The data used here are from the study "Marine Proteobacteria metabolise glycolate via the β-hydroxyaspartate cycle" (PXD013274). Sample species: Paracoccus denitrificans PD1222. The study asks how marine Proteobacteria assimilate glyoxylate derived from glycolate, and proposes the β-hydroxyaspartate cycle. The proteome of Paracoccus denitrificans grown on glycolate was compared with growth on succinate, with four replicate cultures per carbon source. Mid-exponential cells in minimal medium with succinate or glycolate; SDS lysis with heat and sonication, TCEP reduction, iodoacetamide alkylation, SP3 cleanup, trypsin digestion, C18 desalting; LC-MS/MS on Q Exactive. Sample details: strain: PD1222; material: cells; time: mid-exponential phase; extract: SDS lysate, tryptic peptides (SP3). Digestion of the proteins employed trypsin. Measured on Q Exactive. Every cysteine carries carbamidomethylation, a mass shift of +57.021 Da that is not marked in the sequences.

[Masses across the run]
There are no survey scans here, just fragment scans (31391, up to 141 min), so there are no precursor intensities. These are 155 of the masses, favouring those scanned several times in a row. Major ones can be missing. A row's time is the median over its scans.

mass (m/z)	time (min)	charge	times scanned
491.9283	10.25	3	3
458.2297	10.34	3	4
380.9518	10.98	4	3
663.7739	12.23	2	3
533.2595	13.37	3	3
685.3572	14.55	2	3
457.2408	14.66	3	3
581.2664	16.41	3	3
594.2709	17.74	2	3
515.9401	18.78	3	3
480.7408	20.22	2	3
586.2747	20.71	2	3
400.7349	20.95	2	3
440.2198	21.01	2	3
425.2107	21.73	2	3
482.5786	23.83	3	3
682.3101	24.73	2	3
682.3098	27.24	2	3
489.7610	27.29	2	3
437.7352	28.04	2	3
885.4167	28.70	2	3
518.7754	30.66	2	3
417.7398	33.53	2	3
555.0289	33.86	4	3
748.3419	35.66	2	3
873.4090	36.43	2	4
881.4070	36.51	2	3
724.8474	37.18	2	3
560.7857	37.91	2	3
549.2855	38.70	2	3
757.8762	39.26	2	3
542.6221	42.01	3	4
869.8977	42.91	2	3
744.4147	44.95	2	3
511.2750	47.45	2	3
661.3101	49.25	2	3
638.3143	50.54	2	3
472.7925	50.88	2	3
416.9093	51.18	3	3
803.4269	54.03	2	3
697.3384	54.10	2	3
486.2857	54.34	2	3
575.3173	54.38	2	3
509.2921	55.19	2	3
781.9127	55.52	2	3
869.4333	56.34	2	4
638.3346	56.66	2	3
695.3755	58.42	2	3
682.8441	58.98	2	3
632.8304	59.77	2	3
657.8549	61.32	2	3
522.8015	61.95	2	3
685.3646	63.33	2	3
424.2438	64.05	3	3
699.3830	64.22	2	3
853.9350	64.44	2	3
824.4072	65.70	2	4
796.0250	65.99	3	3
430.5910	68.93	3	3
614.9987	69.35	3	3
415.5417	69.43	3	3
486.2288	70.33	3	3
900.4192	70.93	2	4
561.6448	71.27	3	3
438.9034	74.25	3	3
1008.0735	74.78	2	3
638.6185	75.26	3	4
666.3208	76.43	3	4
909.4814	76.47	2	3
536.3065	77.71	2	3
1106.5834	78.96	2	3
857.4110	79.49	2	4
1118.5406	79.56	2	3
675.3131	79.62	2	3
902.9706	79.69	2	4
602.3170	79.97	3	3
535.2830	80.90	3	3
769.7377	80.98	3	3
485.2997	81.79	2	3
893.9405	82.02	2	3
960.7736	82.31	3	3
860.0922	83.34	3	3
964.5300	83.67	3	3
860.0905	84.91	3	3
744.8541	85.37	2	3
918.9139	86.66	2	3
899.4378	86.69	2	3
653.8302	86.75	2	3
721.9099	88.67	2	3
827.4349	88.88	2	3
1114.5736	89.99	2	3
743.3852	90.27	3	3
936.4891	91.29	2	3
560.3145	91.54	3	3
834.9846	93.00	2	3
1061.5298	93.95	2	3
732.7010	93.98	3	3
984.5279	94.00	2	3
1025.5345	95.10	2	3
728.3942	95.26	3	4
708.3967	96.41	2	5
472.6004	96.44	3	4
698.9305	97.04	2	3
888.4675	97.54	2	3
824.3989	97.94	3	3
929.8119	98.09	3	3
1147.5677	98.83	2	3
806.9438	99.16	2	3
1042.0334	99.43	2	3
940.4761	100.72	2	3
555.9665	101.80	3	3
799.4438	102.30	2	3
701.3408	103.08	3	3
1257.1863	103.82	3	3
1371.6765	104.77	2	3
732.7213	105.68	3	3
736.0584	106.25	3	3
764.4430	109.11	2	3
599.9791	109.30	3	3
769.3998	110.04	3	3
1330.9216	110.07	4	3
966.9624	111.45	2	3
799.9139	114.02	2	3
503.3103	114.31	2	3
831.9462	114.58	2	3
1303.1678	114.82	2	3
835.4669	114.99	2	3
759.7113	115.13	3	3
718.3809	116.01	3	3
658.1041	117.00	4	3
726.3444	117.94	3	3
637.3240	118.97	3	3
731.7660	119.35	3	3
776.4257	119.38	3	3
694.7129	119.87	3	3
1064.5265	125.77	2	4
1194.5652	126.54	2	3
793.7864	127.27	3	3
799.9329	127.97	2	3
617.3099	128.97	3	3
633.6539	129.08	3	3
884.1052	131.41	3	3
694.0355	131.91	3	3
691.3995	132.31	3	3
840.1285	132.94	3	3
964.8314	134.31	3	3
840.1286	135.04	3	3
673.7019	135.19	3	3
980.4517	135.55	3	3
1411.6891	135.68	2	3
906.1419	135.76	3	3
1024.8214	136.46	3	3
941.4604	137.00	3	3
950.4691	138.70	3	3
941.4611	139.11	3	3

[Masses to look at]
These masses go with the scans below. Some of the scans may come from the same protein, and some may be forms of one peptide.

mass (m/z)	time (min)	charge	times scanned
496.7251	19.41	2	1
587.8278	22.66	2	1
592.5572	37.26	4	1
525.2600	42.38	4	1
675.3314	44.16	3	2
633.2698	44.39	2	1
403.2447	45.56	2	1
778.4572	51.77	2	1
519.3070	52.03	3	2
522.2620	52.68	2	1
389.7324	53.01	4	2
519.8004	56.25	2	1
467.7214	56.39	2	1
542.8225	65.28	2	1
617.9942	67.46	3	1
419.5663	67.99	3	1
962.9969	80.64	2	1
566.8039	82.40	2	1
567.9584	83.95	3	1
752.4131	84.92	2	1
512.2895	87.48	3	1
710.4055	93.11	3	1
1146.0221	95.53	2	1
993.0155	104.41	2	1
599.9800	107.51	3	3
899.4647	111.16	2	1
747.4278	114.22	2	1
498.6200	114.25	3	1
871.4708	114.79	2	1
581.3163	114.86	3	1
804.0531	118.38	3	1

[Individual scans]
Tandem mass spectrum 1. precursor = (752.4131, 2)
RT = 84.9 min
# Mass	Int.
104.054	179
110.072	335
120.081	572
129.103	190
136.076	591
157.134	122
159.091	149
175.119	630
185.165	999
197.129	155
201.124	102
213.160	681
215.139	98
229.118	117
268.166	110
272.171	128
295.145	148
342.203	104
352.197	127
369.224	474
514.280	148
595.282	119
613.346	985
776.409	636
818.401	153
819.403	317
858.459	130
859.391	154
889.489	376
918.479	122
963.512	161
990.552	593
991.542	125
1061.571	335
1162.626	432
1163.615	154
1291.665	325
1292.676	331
Ion assignments: 175.119: y1 +R | 272.171: y2 +P | 369.224: y3 +P | 613.346: y5 +PF | 776.409: y6 +Y | 889.489: y7 +L | 990.552: y8 +T | 1061.571: y9 +A | 1162.626: y10 +T | 1291.665: y11 +E | 213.160: b2 +LV | 342.203: b3 +E | 514.280: b5 +TA | 352.197: y3-NH3 | 185.165: a2 | 197.129: TL-H2O internal | 201.124: VE-CO internal | 215.139: TL internal | 229.118: VE internal | 120.081: imm F | 136.076: imm Y | 1292.676: y11 iso1
ID: LVETATLYPFPPR
Confidence in the match: 99%

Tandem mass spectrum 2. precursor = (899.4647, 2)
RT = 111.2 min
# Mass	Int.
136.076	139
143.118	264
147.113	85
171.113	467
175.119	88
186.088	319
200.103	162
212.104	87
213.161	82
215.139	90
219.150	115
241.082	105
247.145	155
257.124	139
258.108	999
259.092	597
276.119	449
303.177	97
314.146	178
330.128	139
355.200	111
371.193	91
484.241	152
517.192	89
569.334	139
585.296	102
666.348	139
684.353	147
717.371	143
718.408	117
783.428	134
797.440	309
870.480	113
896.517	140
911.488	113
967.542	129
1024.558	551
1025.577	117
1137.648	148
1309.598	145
Ion assignments: 276.119: y2 +QE | 355.200: b4 | 797.440: b8 | 896.517: b9 +V | 967.542: b10 +A | 1024.558: b11 +G | 1137.648: b12 +I | 258.108: y2-H2O | 259.092: y2-NH3 | 330.128: y3-NH3 | 143.118: GI-CO internal | 171.113: GI internal | 186.088: AGG internal | 200.103: AQ internal | 257.124: GAQ internal | 314.146: GGAQ internal | 371.193: AGIE internal | 484.241: PSGIE internal
ID: IPSGIETVVAGIEAGGAQE
Confidence in the match: 90%

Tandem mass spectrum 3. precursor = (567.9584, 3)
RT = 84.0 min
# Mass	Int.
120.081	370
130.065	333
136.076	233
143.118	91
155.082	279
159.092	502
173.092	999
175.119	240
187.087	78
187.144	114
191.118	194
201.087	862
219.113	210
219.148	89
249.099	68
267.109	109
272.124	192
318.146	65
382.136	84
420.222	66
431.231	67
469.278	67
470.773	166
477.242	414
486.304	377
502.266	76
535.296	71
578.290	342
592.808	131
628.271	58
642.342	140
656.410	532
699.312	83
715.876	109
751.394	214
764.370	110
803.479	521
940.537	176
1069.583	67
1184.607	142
Ion assignments: 175.119: y1 +R | 486.304: y4 +PTI | 656.410: y6 +GL | 803.479: y7 +F | 940.537: y8 +H | 470.773: y8++ | 1069.583: y9 +E | 535.296: y9++ | 1184.607: y10 +D | 592.808: y10++ | 642.342: y11++ +V | 715.876: y12++ +F | 751.394: y13++ +A | 201.087: b2 +AE | 272.124: b3 +A | 469.278: y4-NH3 | 173.092: a2 | 191.118: AF-CO internal | 219.113: AF internal | 249.099: EH-H2O internal | 267.109: EH internal | 382.136: DEH internal | 120.081: imm F
ID: AEAFVDEHFGLPTIR
Confidence in the match: 99%

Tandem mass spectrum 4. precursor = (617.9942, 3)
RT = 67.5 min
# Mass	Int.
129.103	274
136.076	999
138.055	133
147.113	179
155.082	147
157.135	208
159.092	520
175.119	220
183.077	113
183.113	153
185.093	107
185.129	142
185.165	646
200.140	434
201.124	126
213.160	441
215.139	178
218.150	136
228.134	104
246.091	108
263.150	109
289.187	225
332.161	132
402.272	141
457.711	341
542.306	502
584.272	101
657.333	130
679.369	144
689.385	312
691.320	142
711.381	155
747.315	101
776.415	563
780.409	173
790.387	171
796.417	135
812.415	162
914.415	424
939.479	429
Ion assignments: 147.113: y1 +K | 218.150: y2 +A | 289.187: y3 +A | 402.272: y4 +L | 689.385: y7 +ASE | 776.415: y8 +S | 939.479: y9 +Y | 213.160: b2 +VI | 129.103: y1-H2O | 200.140: y2-H2O | 201.124: y2-NH3 | 796.417: b9-H2O | 185.165: a2 | 157.135: LA-CO internal | 185.129: LA internal | 136.076: imm Y
ID: VIVSEAGASVYSASELAAK
Confidence in the match: 90%

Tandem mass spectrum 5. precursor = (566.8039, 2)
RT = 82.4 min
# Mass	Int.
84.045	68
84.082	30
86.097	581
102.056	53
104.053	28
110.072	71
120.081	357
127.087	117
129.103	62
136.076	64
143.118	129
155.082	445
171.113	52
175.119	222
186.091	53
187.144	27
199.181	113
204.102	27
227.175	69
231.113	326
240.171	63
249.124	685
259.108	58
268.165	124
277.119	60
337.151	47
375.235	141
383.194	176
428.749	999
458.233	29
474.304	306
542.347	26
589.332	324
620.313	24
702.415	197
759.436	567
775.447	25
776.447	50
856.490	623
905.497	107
Ion assignments: 175.119: y1 +R | 375.235: y3 +SL | 474.304: y4 +V | 589.332: y5 +D | 702.415: y6 +L | 759.436: y7 +G | 856.490: y8 +P | 428.749: y8++ | 277.119: b2 +EF | 259.108: b2-H2O | 102.056: a1 | 249.124: a2 | 127.087: PG-CO internal | 143.118: GL-CO internal | 155.082: PG internal | 171.113: GL internal | 268.165: PGL internal | 383.194: PGLD internal | 84.045: imm E-H2O | 86.097: imm L/I | 120.081: imm F
ID: EFPGLDVSLR
Confidence in the match: 99%

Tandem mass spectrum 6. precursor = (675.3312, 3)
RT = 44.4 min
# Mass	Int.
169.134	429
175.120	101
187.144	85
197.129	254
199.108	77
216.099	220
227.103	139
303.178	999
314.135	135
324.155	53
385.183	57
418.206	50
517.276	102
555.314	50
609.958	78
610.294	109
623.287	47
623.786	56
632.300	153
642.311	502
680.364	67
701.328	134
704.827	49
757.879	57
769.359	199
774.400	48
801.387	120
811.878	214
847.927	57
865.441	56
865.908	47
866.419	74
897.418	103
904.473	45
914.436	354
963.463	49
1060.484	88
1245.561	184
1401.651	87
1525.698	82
Ion assignments: 175.120: y1 +R | 303.178: y2 +Q | 418.206: y3 +D | 517.276: y4 +V | 632.300: y5 +D | 769.359: y6 +H | 385.183: y6++ | 897.418: y7 +Q | 1060.484: y8 +Y | 1245.561: y10 +GQ | 623.287: y10++ | 1401.651: y12 +GV | 701.328: y12++ | 757.879: y13++ +I | 801.387: y14++ +S | 865.908: y15++ +E | 914.436: y16++ +P | 609.958: y16+++ | 642.311: y17+++ +P | 197.129: b2 +VP | 680.364: b7 | 169.134: a2 | 199.108: PE-CO internal | 227.103: PE internal | 314.135: PES internal | 324.155: PPE internal | 610.294: y16+++ iso1 | 623.786: y10++ iso1
ID: VPPESIGVGQYQHDVDQR
Confidence in the match: 99%

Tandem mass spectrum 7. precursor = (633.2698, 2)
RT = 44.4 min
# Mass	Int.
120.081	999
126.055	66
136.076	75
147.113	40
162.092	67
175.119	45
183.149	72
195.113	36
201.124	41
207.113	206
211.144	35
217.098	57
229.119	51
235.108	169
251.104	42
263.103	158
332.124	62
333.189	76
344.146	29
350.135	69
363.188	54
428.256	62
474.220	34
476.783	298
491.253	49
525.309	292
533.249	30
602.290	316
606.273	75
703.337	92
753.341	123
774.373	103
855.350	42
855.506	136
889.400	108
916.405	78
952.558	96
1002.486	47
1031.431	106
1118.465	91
Ion assignments: 147.113: y1 +K | 363.188: y3 +SE | 606.273: y5 +DQ | 753.341: y6 +F | 916.405: y7 +Y | 1031.431: y8 +D | 1118.465: y9 +S | 235.108: b2 +FS | 350.135: b3 +D | 474.220: y4-NH3 | 217.098: b2-H2O | 332.124: b3-H2O | 207.113: a2 | 120.081: imm F | 136.076: imm Y
ID: FSDYFDQSEK
Confidence in the match: 99%
Another precursor seems to contribute: FDLDATPGDASR, 2+, precursor 632.79. Ions: 175.119: y1 | 263.103: b2 | 333.189: y3 | 602.290: y6 | 703.337: y7 | 774.373: y8 | 889.400: y9 | 1002.486: y10

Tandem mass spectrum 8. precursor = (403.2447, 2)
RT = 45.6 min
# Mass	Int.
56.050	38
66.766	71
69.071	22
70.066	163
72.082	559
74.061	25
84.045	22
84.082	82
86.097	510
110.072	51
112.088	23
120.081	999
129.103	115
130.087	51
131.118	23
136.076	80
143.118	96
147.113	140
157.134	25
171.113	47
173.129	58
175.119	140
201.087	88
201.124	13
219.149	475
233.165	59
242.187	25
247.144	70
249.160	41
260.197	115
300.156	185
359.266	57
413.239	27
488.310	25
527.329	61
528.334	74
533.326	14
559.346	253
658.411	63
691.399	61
Ion assignments: 147.113: y1 +K | 260.197: y2 +L | 359.266: y3 +V | 488.310: y4 +E | 559.346: y5 +A | 658.411: y6 +V | 247.144: b2 +FV | 129.103: y1-H2O | 130.087: y1-NH3 | 242.187: y2-H2O | 219.149: a2 | 143.118: VA-CO internal | 171.113: VA internal | 201.087: AE internal | 300.156: VAE internal | 413.239: AEVL internal | 72.082: imm V | 84.045: imm E-H2O | 84.082: imm K-NH3 | 86.097: imm L/I | 120.081: imm F
ID: FVAEVLK
Confidence in the match: 99%

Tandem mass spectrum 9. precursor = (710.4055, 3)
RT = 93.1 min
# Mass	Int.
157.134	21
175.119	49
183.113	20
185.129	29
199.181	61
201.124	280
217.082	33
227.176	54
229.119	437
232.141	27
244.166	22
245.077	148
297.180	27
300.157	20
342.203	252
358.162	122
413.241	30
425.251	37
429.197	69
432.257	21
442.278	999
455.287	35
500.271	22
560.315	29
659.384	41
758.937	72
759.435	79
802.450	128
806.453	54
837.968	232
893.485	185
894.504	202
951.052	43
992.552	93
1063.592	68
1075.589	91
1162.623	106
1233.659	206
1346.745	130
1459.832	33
Ion assignments: 175.119: y1 +R | 442.278: y4 +PGI | 758.937: y15++ | 802.450: y16++ +S | 837.968: y17++ +A | 894.504: y18++ +L | 951.052: y19++ +L | 229.119: b2 +DL | 342.203: b3 +L | 455.287: b4 +L | 1459.832: b15 | 425.251: y4-NH3 | 201.124: a2 | 157.134: LA-CO internal | 185.129: LA internal | 199.181: LL-CO internal | 227.176: LL internal | 759.435: y15++ iso1
ID: DLLLASPAGPRPTIGLDPGIR
Confidence in the match: 90%

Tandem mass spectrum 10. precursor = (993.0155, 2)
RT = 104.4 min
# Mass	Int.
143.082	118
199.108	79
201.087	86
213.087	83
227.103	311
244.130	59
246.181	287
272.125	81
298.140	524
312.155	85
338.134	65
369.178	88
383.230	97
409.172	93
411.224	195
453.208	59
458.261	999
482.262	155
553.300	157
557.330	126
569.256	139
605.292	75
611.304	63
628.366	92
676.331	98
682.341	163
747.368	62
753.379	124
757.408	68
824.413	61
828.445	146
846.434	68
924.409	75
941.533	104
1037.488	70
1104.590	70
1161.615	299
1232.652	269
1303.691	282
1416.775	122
Ion assignments: 246.181: y2 +VK | 458.261: y4 +PD | 557.330: y5 +V | 628.366: y6 +A | 757.408: y7 +E | 828.445: y8 +A | 941.533: y9 +L | 1104.590: y10 +Y | 1161.615: y11 +G | 1232.652: y12 +A | 1303.691: y13 +A | 1416.775: y14 +L | 143.082: b2 +AA | 272.125: b3 +E | 369.178: b4 +P | 569.256: b6 +EA | 682.341: b7 +L | 753.379: b8 +A | 824.413: b9 +A | 244.130: a3 | 199.108: EP-CO internal | 201.087: AE internal | 213.087: PD internal | 227.103: EP internal | 298.140: AEP internal | 312.155: VPD internal | 411.224: PEAL internal | 482.262: PEALA internal | 553.300: PEALAA internal
ID: AAEPEALAAGYLAEAVPDVK
Confidence in the match: 99%

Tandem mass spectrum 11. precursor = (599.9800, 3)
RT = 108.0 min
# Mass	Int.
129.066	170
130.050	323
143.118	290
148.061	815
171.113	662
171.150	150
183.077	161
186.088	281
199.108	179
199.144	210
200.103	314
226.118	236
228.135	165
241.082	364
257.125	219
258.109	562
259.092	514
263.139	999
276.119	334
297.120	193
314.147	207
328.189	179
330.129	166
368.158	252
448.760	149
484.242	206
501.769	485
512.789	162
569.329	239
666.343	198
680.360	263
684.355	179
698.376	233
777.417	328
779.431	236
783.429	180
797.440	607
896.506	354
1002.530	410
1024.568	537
Same neutral mass as scan 2, at another charge, but 3 min earlier. Recurring here: scan 2's b8, b9, b11 and y2.
Ion assignments: 148.061: y1 +E | 276.119: y2 +Q | 698.376: b7 | 797.440: b8 +V | 896.506: b9 +V | 1024.568: b11 +AG | 130.050: y1-H2O | 258.109: y2-H2O | 259.092: y2-NH3 | 330.129: y3-NH3 | 680.360: b7-H2O | 779.431: b8-H2O | 186.088: AGG internal | 228.135: VAG internal | 257.125: GAQ internal | 314.147: GGAQ internal | 484.242: PSGIE internal
ID: IPSGIETVVAGIEAGGAQE
Confidence in the match: 90%

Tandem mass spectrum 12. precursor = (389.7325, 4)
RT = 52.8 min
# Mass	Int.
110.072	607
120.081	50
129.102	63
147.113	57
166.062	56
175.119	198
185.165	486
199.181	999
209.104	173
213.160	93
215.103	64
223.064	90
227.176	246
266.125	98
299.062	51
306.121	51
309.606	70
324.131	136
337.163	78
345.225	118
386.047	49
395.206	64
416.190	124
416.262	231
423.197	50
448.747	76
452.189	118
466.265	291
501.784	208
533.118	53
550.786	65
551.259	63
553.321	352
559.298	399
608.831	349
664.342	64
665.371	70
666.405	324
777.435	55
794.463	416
Ion assignments: 175.119: y1 +R | 345.225: y3 +GI | 416.262: y4 +A | 553.321: y5 +H | 666.405: y6 +I | 794.463: y7 +Q | 466.265: y8++ +H | 501.784: y9++ +A | 559.298: y10++ +D | 608.831: y11++ +V | 665.371: y12++ +I | 227.176: b2 +II | 777.435: y7-NH3 | 550.786: y10-NH3++ | 199.181: a2 | 185.165: IV-CO internal | 209.104: AH internal | 213.160: IV internal | 215.103: VD internal | 266.125: HQ internal | 324.131: DAH internal | 337.163: AHQ internal | 423.197: VDAH internal | 452.189: DAHQ internal | 110.072: imm H
ID: IIIVDAHQIHAGIR
Confidence in the match: 99%

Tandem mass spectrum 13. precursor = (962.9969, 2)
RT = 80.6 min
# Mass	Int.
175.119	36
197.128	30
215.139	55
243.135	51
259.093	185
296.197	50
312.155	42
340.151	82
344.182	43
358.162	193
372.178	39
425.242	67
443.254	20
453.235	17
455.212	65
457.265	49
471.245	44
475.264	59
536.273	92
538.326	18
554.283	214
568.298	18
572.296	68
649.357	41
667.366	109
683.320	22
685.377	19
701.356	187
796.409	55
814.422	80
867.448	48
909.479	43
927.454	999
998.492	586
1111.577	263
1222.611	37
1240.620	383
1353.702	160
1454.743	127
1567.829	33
Ion assignments: 175.119: y1 +R | 475.264: y5 | 701.356: y7 +PE | 927.454: y9 +PE | 998.492: y10 +A | 1111.577: y11 +I | 1240.620: y12 +E | 1353.702: y13 +I | 1454.743: y14 +T | 1567.829: y15 +L | 259.093: b2 +EE | 358.162: b3 +V | 471.245: b4 +L | 572.296: b5 +T | 685.377: b6 +I | 814.422: b7 +E | 1222.611: y12-H2O | 340.151: b3-H2O | 453.235: b4-H2O | 554.283: b5-H2O | 667.366: b6-H2O | 796.409: b7-H2O | 443.254: a4 | 197.128: LT-H2O internal | 215.139: LT internal | 243.135: IE internal | 344.182: TIE internal | 457.265: LTIE internal
ID: EEVLTIEIAPEPETGAAR
Confidence in the match: 99%

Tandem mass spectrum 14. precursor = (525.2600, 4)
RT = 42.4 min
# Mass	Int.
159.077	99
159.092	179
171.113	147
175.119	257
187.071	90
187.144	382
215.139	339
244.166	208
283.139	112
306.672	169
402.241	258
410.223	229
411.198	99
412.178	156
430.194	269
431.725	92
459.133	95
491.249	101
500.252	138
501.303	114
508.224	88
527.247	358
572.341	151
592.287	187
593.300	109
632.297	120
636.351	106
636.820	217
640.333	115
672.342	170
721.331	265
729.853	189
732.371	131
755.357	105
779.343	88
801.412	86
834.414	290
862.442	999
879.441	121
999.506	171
Ion assignments: 175.119: y1 +R | 402.241: y4 +GVA | 636.351: y6 +AY | 862.442: y8 +PE | 431.725: y8++ | 999.506: y9 +H | 500.252: y9++ | 593.300: y11++ +SV | 636.820: y12++ +S | 672.342: y13++ +A | 729.853: y14++ +D | 430.194: b4 | 527.247: b5 +P | 640.333: b6 +L | 755.357: b7 +D | 491.249: y9-H2O++ | 283.139: b3-H2O | 412.178: b4-H2O | 159.077: AS internal | 171.113: VA internal | 187.071: DA internal | 411.198: SSVH internal
ID: DGKEPLDASSVHPEAYGVAR
Confidence in the match: 99%

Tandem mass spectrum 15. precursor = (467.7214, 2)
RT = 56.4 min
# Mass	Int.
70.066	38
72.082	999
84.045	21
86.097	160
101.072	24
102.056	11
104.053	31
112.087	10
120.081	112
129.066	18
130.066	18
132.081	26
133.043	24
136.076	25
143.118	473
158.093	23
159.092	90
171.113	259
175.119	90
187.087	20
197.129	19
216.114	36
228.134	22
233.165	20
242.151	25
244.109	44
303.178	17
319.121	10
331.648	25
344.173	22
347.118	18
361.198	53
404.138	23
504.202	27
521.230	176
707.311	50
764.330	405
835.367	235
Ion assignments: 175.119: y1 +R | 361.198: y2 +W | 521.230: y3 +C | 707.311: y4 +W | 764.330: y5 +G | 835.367: y6 +A | 171.113: b2 +VA | 228.134: b3 +G | 158.093: y1-NH3 | 344.173: y2-NH3 | 504.202: y3-NH3 | 143.118: a2 | 101.072: AG-CO internal | 129.066: AG internal | 216.114: GW-CO internal | 244.109: GW internal | 319.121: WC-CO internal | 347.118: WC internal | 404.138: GWC internal | 72.082: imm V | 112.087: imm R-NH3 | 133.043: imm C(cam) | 159.092: imm W
ID: VAGWCWR
Confidence in the match: 99%

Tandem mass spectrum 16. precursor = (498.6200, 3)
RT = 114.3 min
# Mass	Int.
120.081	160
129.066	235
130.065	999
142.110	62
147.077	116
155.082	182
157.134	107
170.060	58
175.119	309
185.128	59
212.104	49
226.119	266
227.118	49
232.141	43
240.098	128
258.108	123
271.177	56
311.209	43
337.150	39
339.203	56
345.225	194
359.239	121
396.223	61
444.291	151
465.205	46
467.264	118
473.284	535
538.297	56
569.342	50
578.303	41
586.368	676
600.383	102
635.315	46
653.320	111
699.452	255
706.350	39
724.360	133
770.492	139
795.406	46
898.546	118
Ion assignments: 175.119: y1 +R | 359.239: y3 +AL | 473.284: y4 +N | 586.368: y5 +L | 699.452: y6 +L | 770.492: y7 +A | 898.546: y9 +GA | 258.108: b2 +EQ | 653.320: b7 | 724.360: b8 +A | 795.406: b9 +A | 271.177: y2-NH3 | 569.342: y5-NH3 | 240.098: b2-H2O | 337.150: b3-H2O | 465.205: b5-H2O | 635.315: b7-H2O | 706.350: b8-H2O | 129.066: GA internal | 155.082: PG internal | 157.134: AL-CO internal | 185.128: AL internal | 226.119: QP internal | 339.203: PGAL internal | 396.223: PGALG internal | 467.264: PGALGA internal
ID: EQPGALGAALLNALR
Confidence in the match: 99%

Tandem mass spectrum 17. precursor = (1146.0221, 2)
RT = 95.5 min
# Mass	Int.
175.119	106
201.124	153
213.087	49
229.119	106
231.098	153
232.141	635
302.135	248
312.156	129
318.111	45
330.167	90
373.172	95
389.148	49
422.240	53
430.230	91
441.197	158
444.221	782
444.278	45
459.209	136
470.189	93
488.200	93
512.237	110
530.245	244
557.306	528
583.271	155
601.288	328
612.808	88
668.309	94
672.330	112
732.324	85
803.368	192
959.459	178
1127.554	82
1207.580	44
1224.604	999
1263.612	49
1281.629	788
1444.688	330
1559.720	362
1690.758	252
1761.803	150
Ion assignments: 175.119: y1 +R | 232.141: y2 +G | 444.221: y4 +PD | 557.306: y5 +L | 672.330: y6 +D | 803.368: y7 +M | 959.459: y9 +GV | 1127.554: y11 +PA | 1224.604: y12 +P | 612.808: y12++ | 1281.629: y13 +G | 1444.688: y14 +Y | 1559.720: y15 +D | 1690.758: y16 +M | 1761.803: y17 +A | 229.119: b2 +DI | 330.167: b3 +T | 459.209: b4 +E | 530.245: b5 +A | 601.288: b6 +A | 732.324: b7 +M | 1207.580: y12-NH3 | 1263.612: y13-H2O | 312.156: b3-H2O | 441.197: b4-H2O | 512.237: b5-H2O | 583.271: b6-H2O | 201.124: a2 | 213.087: PD internal | 231.098: TE internal | 302.135: TEA internal | 318.111: AMD internal | 373.172: TEAA internal | 389.148: AAMD internal | 422.240: PPAGV internal
ID: DITEAAMDYGPPAGVMDLPDGR
Confidence in the match: 99%

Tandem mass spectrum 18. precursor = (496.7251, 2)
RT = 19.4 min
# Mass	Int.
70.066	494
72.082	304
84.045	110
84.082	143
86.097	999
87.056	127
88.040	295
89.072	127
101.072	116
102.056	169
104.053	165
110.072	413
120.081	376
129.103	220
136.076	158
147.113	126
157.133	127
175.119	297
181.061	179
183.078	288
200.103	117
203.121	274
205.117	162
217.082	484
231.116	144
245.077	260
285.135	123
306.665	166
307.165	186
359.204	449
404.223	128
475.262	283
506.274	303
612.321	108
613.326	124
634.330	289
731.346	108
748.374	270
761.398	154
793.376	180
Ion assignments: 175.119: y1 +R | 359.204: y3 +PS | 506.274: y4 +F | 634.330: y6 +GA | 748.374: y7 +N | 245.077: b2 +DE | 731.346: y7-NH3 | 88.040: a1 | 217.082: a2 | 70.066: imm P | 84.045: imm E-H2O | 87.056: imm N | 102.056: imm E | 120.081: imm F
ID: DENGAFPSR
Confidence in the match: 99%

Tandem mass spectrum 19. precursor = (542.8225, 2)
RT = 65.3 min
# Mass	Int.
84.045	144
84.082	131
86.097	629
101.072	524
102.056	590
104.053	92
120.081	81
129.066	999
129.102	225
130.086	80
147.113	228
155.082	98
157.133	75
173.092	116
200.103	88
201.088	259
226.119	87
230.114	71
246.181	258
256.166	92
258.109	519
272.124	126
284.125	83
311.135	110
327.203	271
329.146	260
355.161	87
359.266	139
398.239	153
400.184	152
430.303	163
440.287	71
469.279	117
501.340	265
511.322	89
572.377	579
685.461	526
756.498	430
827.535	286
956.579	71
Ion assignments: 147.113: y1 +K | 246.181: y2 +V | 359.266: y3 +I | 430.303: y4 +A | 501.340: y5 +A | 572.377: y6 +A | 685.461: y7 +L | 756.498: y8 +A | 827.535: y9 +A | 956.579: y10 +E | 129.066: b2 +GA | 258.109: b3 +E | 329.146: b4 +A | 400.184: b5 +A | 129.102: y1-H2O | 130.086: y1-NH3 | 311.135: b4-H2O | 101.072: a2 | 230.114: a3 | 173.092: AE-CO internal | 201.088: AE internal | 256.166: AAL internal | 272.124: AEA internal | 327.203: AALA internal | 84.045: imm E-H2O | 84.082: imm K-NH3 | 86.097: imm L/I | 102.056: imm E
ID: GAEAALAAAIVK
Confidence in the match: 99%

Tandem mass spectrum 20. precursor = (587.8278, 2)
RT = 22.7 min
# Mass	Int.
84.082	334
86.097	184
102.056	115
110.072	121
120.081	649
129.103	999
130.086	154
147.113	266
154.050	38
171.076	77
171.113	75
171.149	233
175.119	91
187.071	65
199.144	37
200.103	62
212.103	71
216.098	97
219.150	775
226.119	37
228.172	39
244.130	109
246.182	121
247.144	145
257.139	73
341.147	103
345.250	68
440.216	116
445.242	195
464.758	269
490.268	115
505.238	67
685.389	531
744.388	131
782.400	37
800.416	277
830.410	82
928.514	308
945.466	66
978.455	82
Ion assignments: 147.113: y1 +K | 246.182: y2 +V | 345.250: y3 +V | 685.389: y6 +PNE | 800.416: y7 +D | 928.514: y8 +K | 464.758: y8++ | 247.144: b2 +FV | 490.268: b4 +KD | 830.410: b7 +PNE | 129.103: y1-H2O | 130.086: y1-NH3 | 228.172: y2-H2O | 782.400: y7-H2O | 219.150: a2 | 171.149: VV-CO internal | 199.144: VV internal | 212.103: PN internal | 244.130: KD internal | 341.147: PNE internal | 440.216: PNEV internal | 84.082: imm K-NH3 | 102.056: imm E | 120.081: imm F
ID: FVKDPNEVVK
Confidence in the match: 99%

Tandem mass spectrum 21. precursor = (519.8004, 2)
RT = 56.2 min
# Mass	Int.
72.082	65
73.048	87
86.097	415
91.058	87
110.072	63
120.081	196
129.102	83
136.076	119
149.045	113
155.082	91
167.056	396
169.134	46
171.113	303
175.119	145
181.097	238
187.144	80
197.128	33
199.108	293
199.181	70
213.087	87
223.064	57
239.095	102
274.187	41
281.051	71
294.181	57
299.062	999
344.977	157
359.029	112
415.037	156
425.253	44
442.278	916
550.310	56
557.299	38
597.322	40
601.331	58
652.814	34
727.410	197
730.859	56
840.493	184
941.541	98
Ion assignments: 175.119: y1 +R | 442.278: y4 +PGI | 557.299: y5 +D | 727.410: y7 +GL | 840.493: y8 +I | 941.541: y9 +T | 199.108: b2 +PT | 597.322: b6 | 425.253: y4-NH3 | 181.097: b2-H2O | 294.181: b3-H2O | 171.113: a2 | 155.082: PG internal | 213.087: DP internal | 86.097: imm L/I
ID: PTIGLDPGIR
Confidence in the match: 99%

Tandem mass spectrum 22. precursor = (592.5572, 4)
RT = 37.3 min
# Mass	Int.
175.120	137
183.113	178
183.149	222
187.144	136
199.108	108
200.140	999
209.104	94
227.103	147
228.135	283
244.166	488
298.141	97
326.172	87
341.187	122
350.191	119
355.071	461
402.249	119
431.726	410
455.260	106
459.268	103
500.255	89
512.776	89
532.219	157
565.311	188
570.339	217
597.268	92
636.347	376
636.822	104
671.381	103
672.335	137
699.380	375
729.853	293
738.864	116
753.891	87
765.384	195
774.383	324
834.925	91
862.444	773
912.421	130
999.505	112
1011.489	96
Against scan 14, this peptide measures about 269.19 Da heavier. Shared peaks include scan 14's y6, y8, y8++, y9, y9++, y12++, y13++ and y14++. Moved by the same mass: scan 14's b4 to 699.380 (b6 here).
Ion assignments: 175.120: y1 +R | 402.249: y4 +GVA | 565.311: y5 +Y | 636.347: y6 +A | 765.384: y7 +E | 862.444: y8 +P | 431.726: y8++ | 999.505: y9 +H | 500.255: y9++ | 636.822: y12++ +SSV | 672.335: y13++ +A | 729.853: y14++ +D | 834.925: y16++ +PL | 570.339: b5 | 699.380: b6 +E | 350.191: b6++ | 455.260: b8++ +PL | 512.776: b9++ +D | 341.187: b6-H2O++ | 671.381: a6 | 199.108: EP-CO internal | 227.103: EP internal | 228.135: GVA internal | 298.141: PEA internal | 326.172: PLD internal
ID: IRDGKEPLDASSVHPEAYGVAR
Confidence in the match: 99%

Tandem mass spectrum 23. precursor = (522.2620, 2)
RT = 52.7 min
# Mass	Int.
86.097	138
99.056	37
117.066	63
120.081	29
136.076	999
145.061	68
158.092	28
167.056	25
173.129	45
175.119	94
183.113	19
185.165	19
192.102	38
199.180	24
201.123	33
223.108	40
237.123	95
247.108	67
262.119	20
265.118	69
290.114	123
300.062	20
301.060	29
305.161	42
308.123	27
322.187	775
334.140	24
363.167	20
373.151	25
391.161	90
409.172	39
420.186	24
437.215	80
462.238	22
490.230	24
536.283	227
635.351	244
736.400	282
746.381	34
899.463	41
Ion assignments: 175.119: y1 +R | 322.187: y2 +F | 437.215: y3 +D | 536.283: y4 +V | 635.351: y5 +V | 736.400: y6 +T | 899.463: y7 +Y | 145.061: b2 +GS | 308.123: b3 +Y | 409.172: b4 +T | 158.092: y1-NH3 | 305.161: y2-NH3 | 420.186: y3-NH3 | 290.114: b3-H2O | 391.161: b4-H2O | 490.230: b5-H2O | 117.066: a2 | 173.129: TV-CO internal | 183.113: TV-H2O internal | 201.123: TV internal | 237.123: YT-CO internal | 247.108: YT-H2O internal | 265.118: YT internal | 120.081: imm F | 136.076: imm Y
ID: GSYTVVDFR
Confidence in the match: 99%

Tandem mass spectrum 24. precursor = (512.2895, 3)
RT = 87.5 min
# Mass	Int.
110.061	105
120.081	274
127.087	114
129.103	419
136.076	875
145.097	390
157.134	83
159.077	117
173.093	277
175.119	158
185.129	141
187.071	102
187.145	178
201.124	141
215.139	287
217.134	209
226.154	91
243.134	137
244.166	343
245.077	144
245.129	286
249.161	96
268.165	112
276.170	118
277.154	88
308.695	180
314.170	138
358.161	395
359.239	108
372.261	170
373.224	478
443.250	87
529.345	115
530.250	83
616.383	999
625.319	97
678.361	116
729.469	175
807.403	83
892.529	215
Ion assignments: 244.166: y2 +PK | 372.261: y3 +K | 616.383: y5 +PF | 308.695: y5++ | 729.469: y6 +L | 892.529: y7 +Y | 173.093: b2 +AT | 530.250: b5 +LED | 129.103: y1-H2O | 226.154: y2-H2O | 268.165: b3-H2O | 625.319: b6-H2O | 145.097: a2 | 187.145: TL-CO internal | 215.139: TL internal | 217.134: PF-CO internal | 243.134: LE internal | 245.077: ED internal | 245.129: PF internal | 249.161: IY-CO internal | 276.170: FK internal | 277.154: IY internal | 358.161: LED internal | 373.224: PFK internal | 120.081: imm F | 136.076: imm Y
ID: ATLEDIYLPFKPK
Confidence in the match: 99%

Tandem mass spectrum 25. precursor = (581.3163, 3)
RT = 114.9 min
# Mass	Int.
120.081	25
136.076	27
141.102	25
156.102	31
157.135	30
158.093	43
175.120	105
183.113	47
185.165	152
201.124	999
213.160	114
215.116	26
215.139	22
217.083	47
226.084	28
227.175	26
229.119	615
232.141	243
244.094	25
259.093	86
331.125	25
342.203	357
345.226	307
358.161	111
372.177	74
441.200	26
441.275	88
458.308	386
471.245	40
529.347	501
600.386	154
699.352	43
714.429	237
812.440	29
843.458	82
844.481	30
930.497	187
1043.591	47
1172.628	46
Ion assignments: 175.120: y1 +R | 232.141: y2 +G | 345.226: y3 +L | 458.308: y4 +L | 529.347: y5 +A | 600.386: y6 +A | 714.429: y7 +N | 843.458: y8 +E | 930.497: y9 +S | 1043.591: y10 +L | 1172.628: y11 +E | 229.119: b2 +DI | 342.203: b3 +L | 441.275: b4 +V | 699.352: b6 +EE | 812.440: b7 +L | 158.093: y1-NH3 | 215.116: y2-NH3 | 201.124: a2 | 185.165: LV-CO internal | 213.160: LV internal | 217.083: SE internal | 226.084: EN-H2O internal | 227.175: IL internal | 244.094: EN internal | 259.093: EE internal | 331.125: SEN internal | 358.161: VEE internal | 372.177: EEL internal | 471.245: LVEE internal
ID: DILVEELSENAALLGR
Confidence in the match: 99%

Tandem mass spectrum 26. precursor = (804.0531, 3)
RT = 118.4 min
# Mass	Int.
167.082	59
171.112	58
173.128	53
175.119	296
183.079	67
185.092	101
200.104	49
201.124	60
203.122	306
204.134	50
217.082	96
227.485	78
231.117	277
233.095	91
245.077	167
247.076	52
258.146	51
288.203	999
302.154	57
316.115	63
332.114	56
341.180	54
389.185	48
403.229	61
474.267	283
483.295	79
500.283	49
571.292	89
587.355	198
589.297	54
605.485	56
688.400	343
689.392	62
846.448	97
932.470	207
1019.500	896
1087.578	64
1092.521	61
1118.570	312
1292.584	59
Ion assignments: 175.119: y1 +R | 288.203: y2 +I | 403.229: y3 +D | 474.267: y4 +A | 587.355: y5 +L | 688.400: y6 +T | 932.470: y8 +ED | 1019.500: y9 +S | 1118.570: y10 +V | 231.117: b2 +VM | 302.154: b3 +A | 389.185: b4 +S | 589.297: b6 +SL | 846.448: b9 +SGL | 1292.584: b13 | 571.292: b6-H2O | 203.122: a2 | 171.112: GL internal | 173.128: SL-CO internal | 201.124: SL internal | 217.082: SE internal | 245.077: DE internal | 247.076: MD internal | 258.146: LSG internal | 316.115: DEA internal
ID: VMASSLSGLMDEAVSEDTLADIR
Confidence in the match: 99%

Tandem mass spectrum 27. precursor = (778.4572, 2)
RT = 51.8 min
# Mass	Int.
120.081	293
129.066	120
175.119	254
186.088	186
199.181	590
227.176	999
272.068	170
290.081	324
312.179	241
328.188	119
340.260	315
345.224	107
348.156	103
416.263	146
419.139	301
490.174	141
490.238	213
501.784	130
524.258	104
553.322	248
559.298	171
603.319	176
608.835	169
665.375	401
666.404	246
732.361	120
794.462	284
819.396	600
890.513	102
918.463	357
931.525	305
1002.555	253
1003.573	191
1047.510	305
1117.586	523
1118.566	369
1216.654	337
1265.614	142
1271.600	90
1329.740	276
Same neutral mass as scan 12, in a different charge state. Recurring here: that scan's y4, y5, y6, y7, y9++, y10++, y11++ and y12++.
Ion assignments: 175.119: y1 +R | 345.224: y3 +GI | 416.263: y4 +A | 553.322: y5 +H | 666.404: y6 +I | 794.462: y7 +Q | 931.525: y8 +H | 1002.555: y9 +A | 501.784: y9++ | 1117.586: y10 +D | 559.298: y10++ | 1216.654: y11 +V | 608.835: y11++ | 1329.740: y12 +I | 665.375: y12++ | 227.176: b2 +II | 340.260: b3 +I | 890.513: b8 | 199.181: a2 | 129.066: AG internal | 328.188: IVD internal
ID: IIIVDAHQIHAGIR
Confidence in the match: 99%
Another precursor seems to contribute: ECFAEVSELGGNSR, 2+, precursor 777.85. Ions: 290.081: b2 | 490.238: y5 | 603.319: y6 | 732.361: y7 | 819.396: y8 | 918.463: y9 | 1047.510: y10 | 1265.614: y12

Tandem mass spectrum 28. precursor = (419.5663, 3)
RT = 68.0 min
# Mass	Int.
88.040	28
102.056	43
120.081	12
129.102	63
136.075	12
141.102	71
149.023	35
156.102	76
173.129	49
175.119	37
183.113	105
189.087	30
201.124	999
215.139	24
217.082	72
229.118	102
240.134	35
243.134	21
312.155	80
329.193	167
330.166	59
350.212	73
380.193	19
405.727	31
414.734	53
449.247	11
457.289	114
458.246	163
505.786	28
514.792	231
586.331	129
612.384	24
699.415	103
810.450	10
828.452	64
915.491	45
Ion assignments: 175.119: y1 +R | 329.193: y3 +PG | 457.289: y4 +K | 586.331: y5 +E | 699.415: y6 +L | 350.212: y6++ | 828.452: y7 +E | 414.734: y7++ | 915.491: y8 +S | 458.246: y8++ | 514.792: y9++ +L | 229.118: b2 +DI | 810.450: y7-H2O | 405.727: y7-H2O++ | 449.247: y8-H2O++ | 505.786: y9-H2O++ | 88.040: a1 | 201.124: a2 | 189.087: SE-CO internal | 215.139: EL-CO internal | 217.082: SE internal | 243.134: EL internal | 312.155: LSE-H2O internal | 330.166: LSE internal | 102.056: imm E
ID: DILSELEKPGR
Confidence in the match: 99%

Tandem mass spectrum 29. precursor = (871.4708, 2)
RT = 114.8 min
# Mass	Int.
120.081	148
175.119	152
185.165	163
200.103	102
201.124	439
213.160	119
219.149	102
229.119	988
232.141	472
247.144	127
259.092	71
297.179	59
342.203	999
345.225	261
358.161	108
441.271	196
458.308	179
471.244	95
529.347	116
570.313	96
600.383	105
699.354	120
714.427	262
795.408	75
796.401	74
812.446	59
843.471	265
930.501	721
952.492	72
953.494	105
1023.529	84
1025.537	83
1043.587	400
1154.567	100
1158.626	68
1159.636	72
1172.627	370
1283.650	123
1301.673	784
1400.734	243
The same neutral mass as scan 25, at another charge and at about the same time. The peaks in common include scan 25's y4, y5, y6, y7, y8, y9, y10 and y11.
Ion assignments: 175.119: y1 +R | 232.141: y2 +G | 345.225: y3 +L | 458.308: y4 +L | 529.347: y5 +A | 600.383: y6 +A | 714.427: y7 +N | 843.471: y8 +E | 930.501: y9 +S | 1043.587: y10 +L | 1172.627: y11 +E | 1301.673: y12 +E | 1400.734: y13 +V | 229.119: b2 +DI | 342.203: b3 +L | 441.271: b4 +V | 570.313: b5 +E | 699.354: b6 +E | 812.446: b7 +L | 1283.650: y12-H2O | 201.124: a2 | 185.165: LV-CO internal | 213.160: LV internal | 259.092: EE internal | 358.161: VEE internal | 471.244: LVEE internal
ID: DILVEELSENAALLGR
Confidence in the match: 99%

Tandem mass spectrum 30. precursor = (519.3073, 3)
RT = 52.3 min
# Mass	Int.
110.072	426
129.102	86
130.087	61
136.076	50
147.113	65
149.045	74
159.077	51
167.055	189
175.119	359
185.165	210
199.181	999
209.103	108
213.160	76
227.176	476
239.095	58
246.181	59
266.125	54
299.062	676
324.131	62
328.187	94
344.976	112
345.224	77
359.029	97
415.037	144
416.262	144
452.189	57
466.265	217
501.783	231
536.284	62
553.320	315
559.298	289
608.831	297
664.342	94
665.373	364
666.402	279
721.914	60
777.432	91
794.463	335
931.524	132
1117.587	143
Same neutral mass as scan 27, at another charge. Shared peaks include that scan's y6, y7, y8, y9++, y10, y10++, y11++ and y12++.
Ion assignments: 175.119: y1 +R | 345.224: y3 +GI | 416.262: y4 +A | 553.320: y5 +H | 666.402: y6 +I | 794.463: y7 +Q | 931.524: y8 +H | 466.265: y8++ | 501.783: y9++ +A | 1117.587: y10 +D | 559.298: y10++ | 608.831: y11++ +V | 665.373: y12++ +I | 721.914: y13++ +I | 227.176: b2 +II | 777.432: y7-NH3 | 199.181: a2 | 185.165: IV-CO internal | 209.103: AH internal | 213.160: IV internal | 266.125: HQ internal | 324.131: DAH internal | 328.187: IVD internal | 452.189: DAHQ internal | 110.072: imm H
ID: IIIVDAHQIHAGIR
Confidence in the match: 99%

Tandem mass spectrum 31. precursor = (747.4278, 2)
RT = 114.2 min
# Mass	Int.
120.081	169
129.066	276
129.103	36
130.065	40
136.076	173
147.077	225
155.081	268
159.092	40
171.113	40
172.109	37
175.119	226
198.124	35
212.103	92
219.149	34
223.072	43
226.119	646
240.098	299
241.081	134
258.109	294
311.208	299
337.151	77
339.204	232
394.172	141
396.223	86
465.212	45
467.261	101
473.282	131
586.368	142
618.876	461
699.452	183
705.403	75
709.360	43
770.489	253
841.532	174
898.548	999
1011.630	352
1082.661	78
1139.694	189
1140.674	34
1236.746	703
The same neutral mass as scan 16, at another charge and at about the same time. Recurring here: scan 16's b2, y1, y4, y5, y6, y7 and y9.
Ion assignments: 175.119: y1 +R | 473.282: y4 +NAL | 586.368: y5 +L | 699.452: y6 +L | 770.489: y7 +A | 841.532: y8 +A | 898.548: y9 +G | 1011.630: y10 +L | 1082.661: y11 +A | 1139.694: y12 +G | 1236.746: y13 +P | 618.876: y13++ | 258.109: b2 +EQ | 240.098: b2-H2O | 241.081: b2-NH3 | 337.151: b3-H2O | 394.172: b4-H2O | 465.212: b5-H2O | 129.066: GA internal | 155.081: PG internal | 171.113: LG internal | 198.124: QP-CO internal | 226.119: QP internal | 339.204: PGAL internal | 396.223: PGALG internal | 467.261: PGALGA internal
ID: EQPGALGAALLNALR
Confidence in the match: 99%

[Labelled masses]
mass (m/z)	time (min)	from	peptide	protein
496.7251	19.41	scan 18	DENGAFPSR	Small ribosomal subunit protein bS1 (A1BAH8)
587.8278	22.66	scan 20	FVKDPNEVVK	Small ribosomal subunit protein bS1 (A1BAH8)
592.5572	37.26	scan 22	IRDGKEPLDASSVHPEAYGVAR	Small ribosomal subunit protein bS1 (A1BAH8)
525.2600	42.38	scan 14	DGKEPLDASSVHPEAYGVAR	Small ribosomal subunit protein bS1 (A1BAH8)
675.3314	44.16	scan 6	VPPESIGVGQYQHDVDQR	Small ribosomal subunit protein bS1 (A1BAH8)
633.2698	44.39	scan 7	FSDYFDQSEK	Small ribosomal subunit protein bS1 (A1BAH8)
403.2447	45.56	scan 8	FVAEVLK	Small ribosomal subunit protein bS1 (A1BAH8)
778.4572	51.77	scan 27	IIIVDAHQIHAGIR	Periplasmic binding protein (A1B6B9)
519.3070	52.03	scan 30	IIIVDAHQIHAGIR	Periplasmic binding protein (A1B6B9)
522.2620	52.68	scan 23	GSYTVVDFR	Lipoprotein (A1B9G4)
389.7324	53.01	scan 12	IIIVDAHQIHAGIR	Periplasmic binding protein (A1B6B9)
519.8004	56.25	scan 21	PTIGLDPGIR	Small ribosomal subunit protein bS1 (A1BAH8)
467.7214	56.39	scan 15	VAGWCWR	Small ribosomal subunit protein bS1 (A1BAH8)
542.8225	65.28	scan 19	GAEAALAAAIVK	Small ribosomal subunit protein bS1 (A1BAH8)
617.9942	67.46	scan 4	VIVSEAGASVYSASELAAK	Small ribosomal subunit protein bS1 (A1BAH8)
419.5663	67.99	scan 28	DILSELEKPGR	Small ribosomal subunit protein bS1 (A1BAH8)
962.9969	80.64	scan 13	EEVLTIEIAPEPETGAAR	Small ribosomal subunit protein bS1 (A1BAH8)
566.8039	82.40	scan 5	EFPGLDVSLR	Small ribosomal subunit protein bS1 (A1BAH8)
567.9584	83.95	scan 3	AEAFVDEHFGLPTIR	Small ribosomal subunit protein bS1 (A1BAH8)
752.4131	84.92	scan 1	LVETATLYPFPPR	Small ribosomal subunit protein bS1 (A1BAH8)
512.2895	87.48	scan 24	ATLEDIYLPFKPK	Small ribosomal subunit protein bS1 (A1BAH8)
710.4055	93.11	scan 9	DLLLASPAGPRPTIGLDPGIR	Small ribosomal subunit protein bS1 (A1BAH8)
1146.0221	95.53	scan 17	DITEAAMDYGPPAGVMDLPDGR	Lipoprotein (A1B9G4)
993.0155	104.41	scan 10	AAEPEALAAGYLAEAVPDVK	Small ribosomal subunit protein bS1 (A1BAH8)
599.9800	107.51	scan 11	IPSGIETVVAGIEAGGAQE	Periplasmic binding protein (A1B6B9)
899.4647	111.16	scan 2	IPSGIETVVAGIEAGGAQE	Periplasmic binding protein (A1B6B9)
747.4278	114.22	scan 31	EQPGALGAALLNALR	Small ribosomal subunit protein bS1 (A1BAH8)
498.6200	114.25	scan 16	EQPGALGAALLNALR	Small ribosomal subunit protein bS1 (A1BAH8)
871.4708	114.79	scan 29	DILVEELSENAALLGR	Small ribosomal subunit protein bS1 (A1BAH8)
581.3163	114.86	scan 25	DILVEELSENAALLGR	Small ribosomal subunit protein bS1 (A1BAH8)
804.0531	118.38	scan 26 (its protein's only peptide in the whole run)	VMASSLSGLMDEAVSEDTLADIR	Protein p34 (A1B4W1) (rests on one peptide)

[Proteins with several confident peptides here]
- Scans 1, 3, 4, 5, 6, 7, 8, 9, 10, 13, 14, 15, 16, 18, 19, 20, 21, 22, 24, 25, 28, 29 and 31: 21 peptides of Small ribosomal subunit protein bS1 (Pden_4458, A1BAH8). These scans cover residues 102-114, 139-158, 166-181, 207-216, 234-251, 275-281, 314-334, 348-360, 365-376, 396-402, 414-442, 461-478, 526-534, 557-578, 603-628, 688-697 and 754-768 of its 770 residues.
- Scans 2, 11, 12, 27 and 30: 2 peptides of Periplasmic binding protein (Pden_2980, A1B6B9). These scans cover residues 304-336 of its 336 residues.
- Scans 17 and 23: 2 peptides of Lipoprotein (Pden_4092, A1B9G4). These scans cover residues 27-48 and 104-112 of its 119 residues.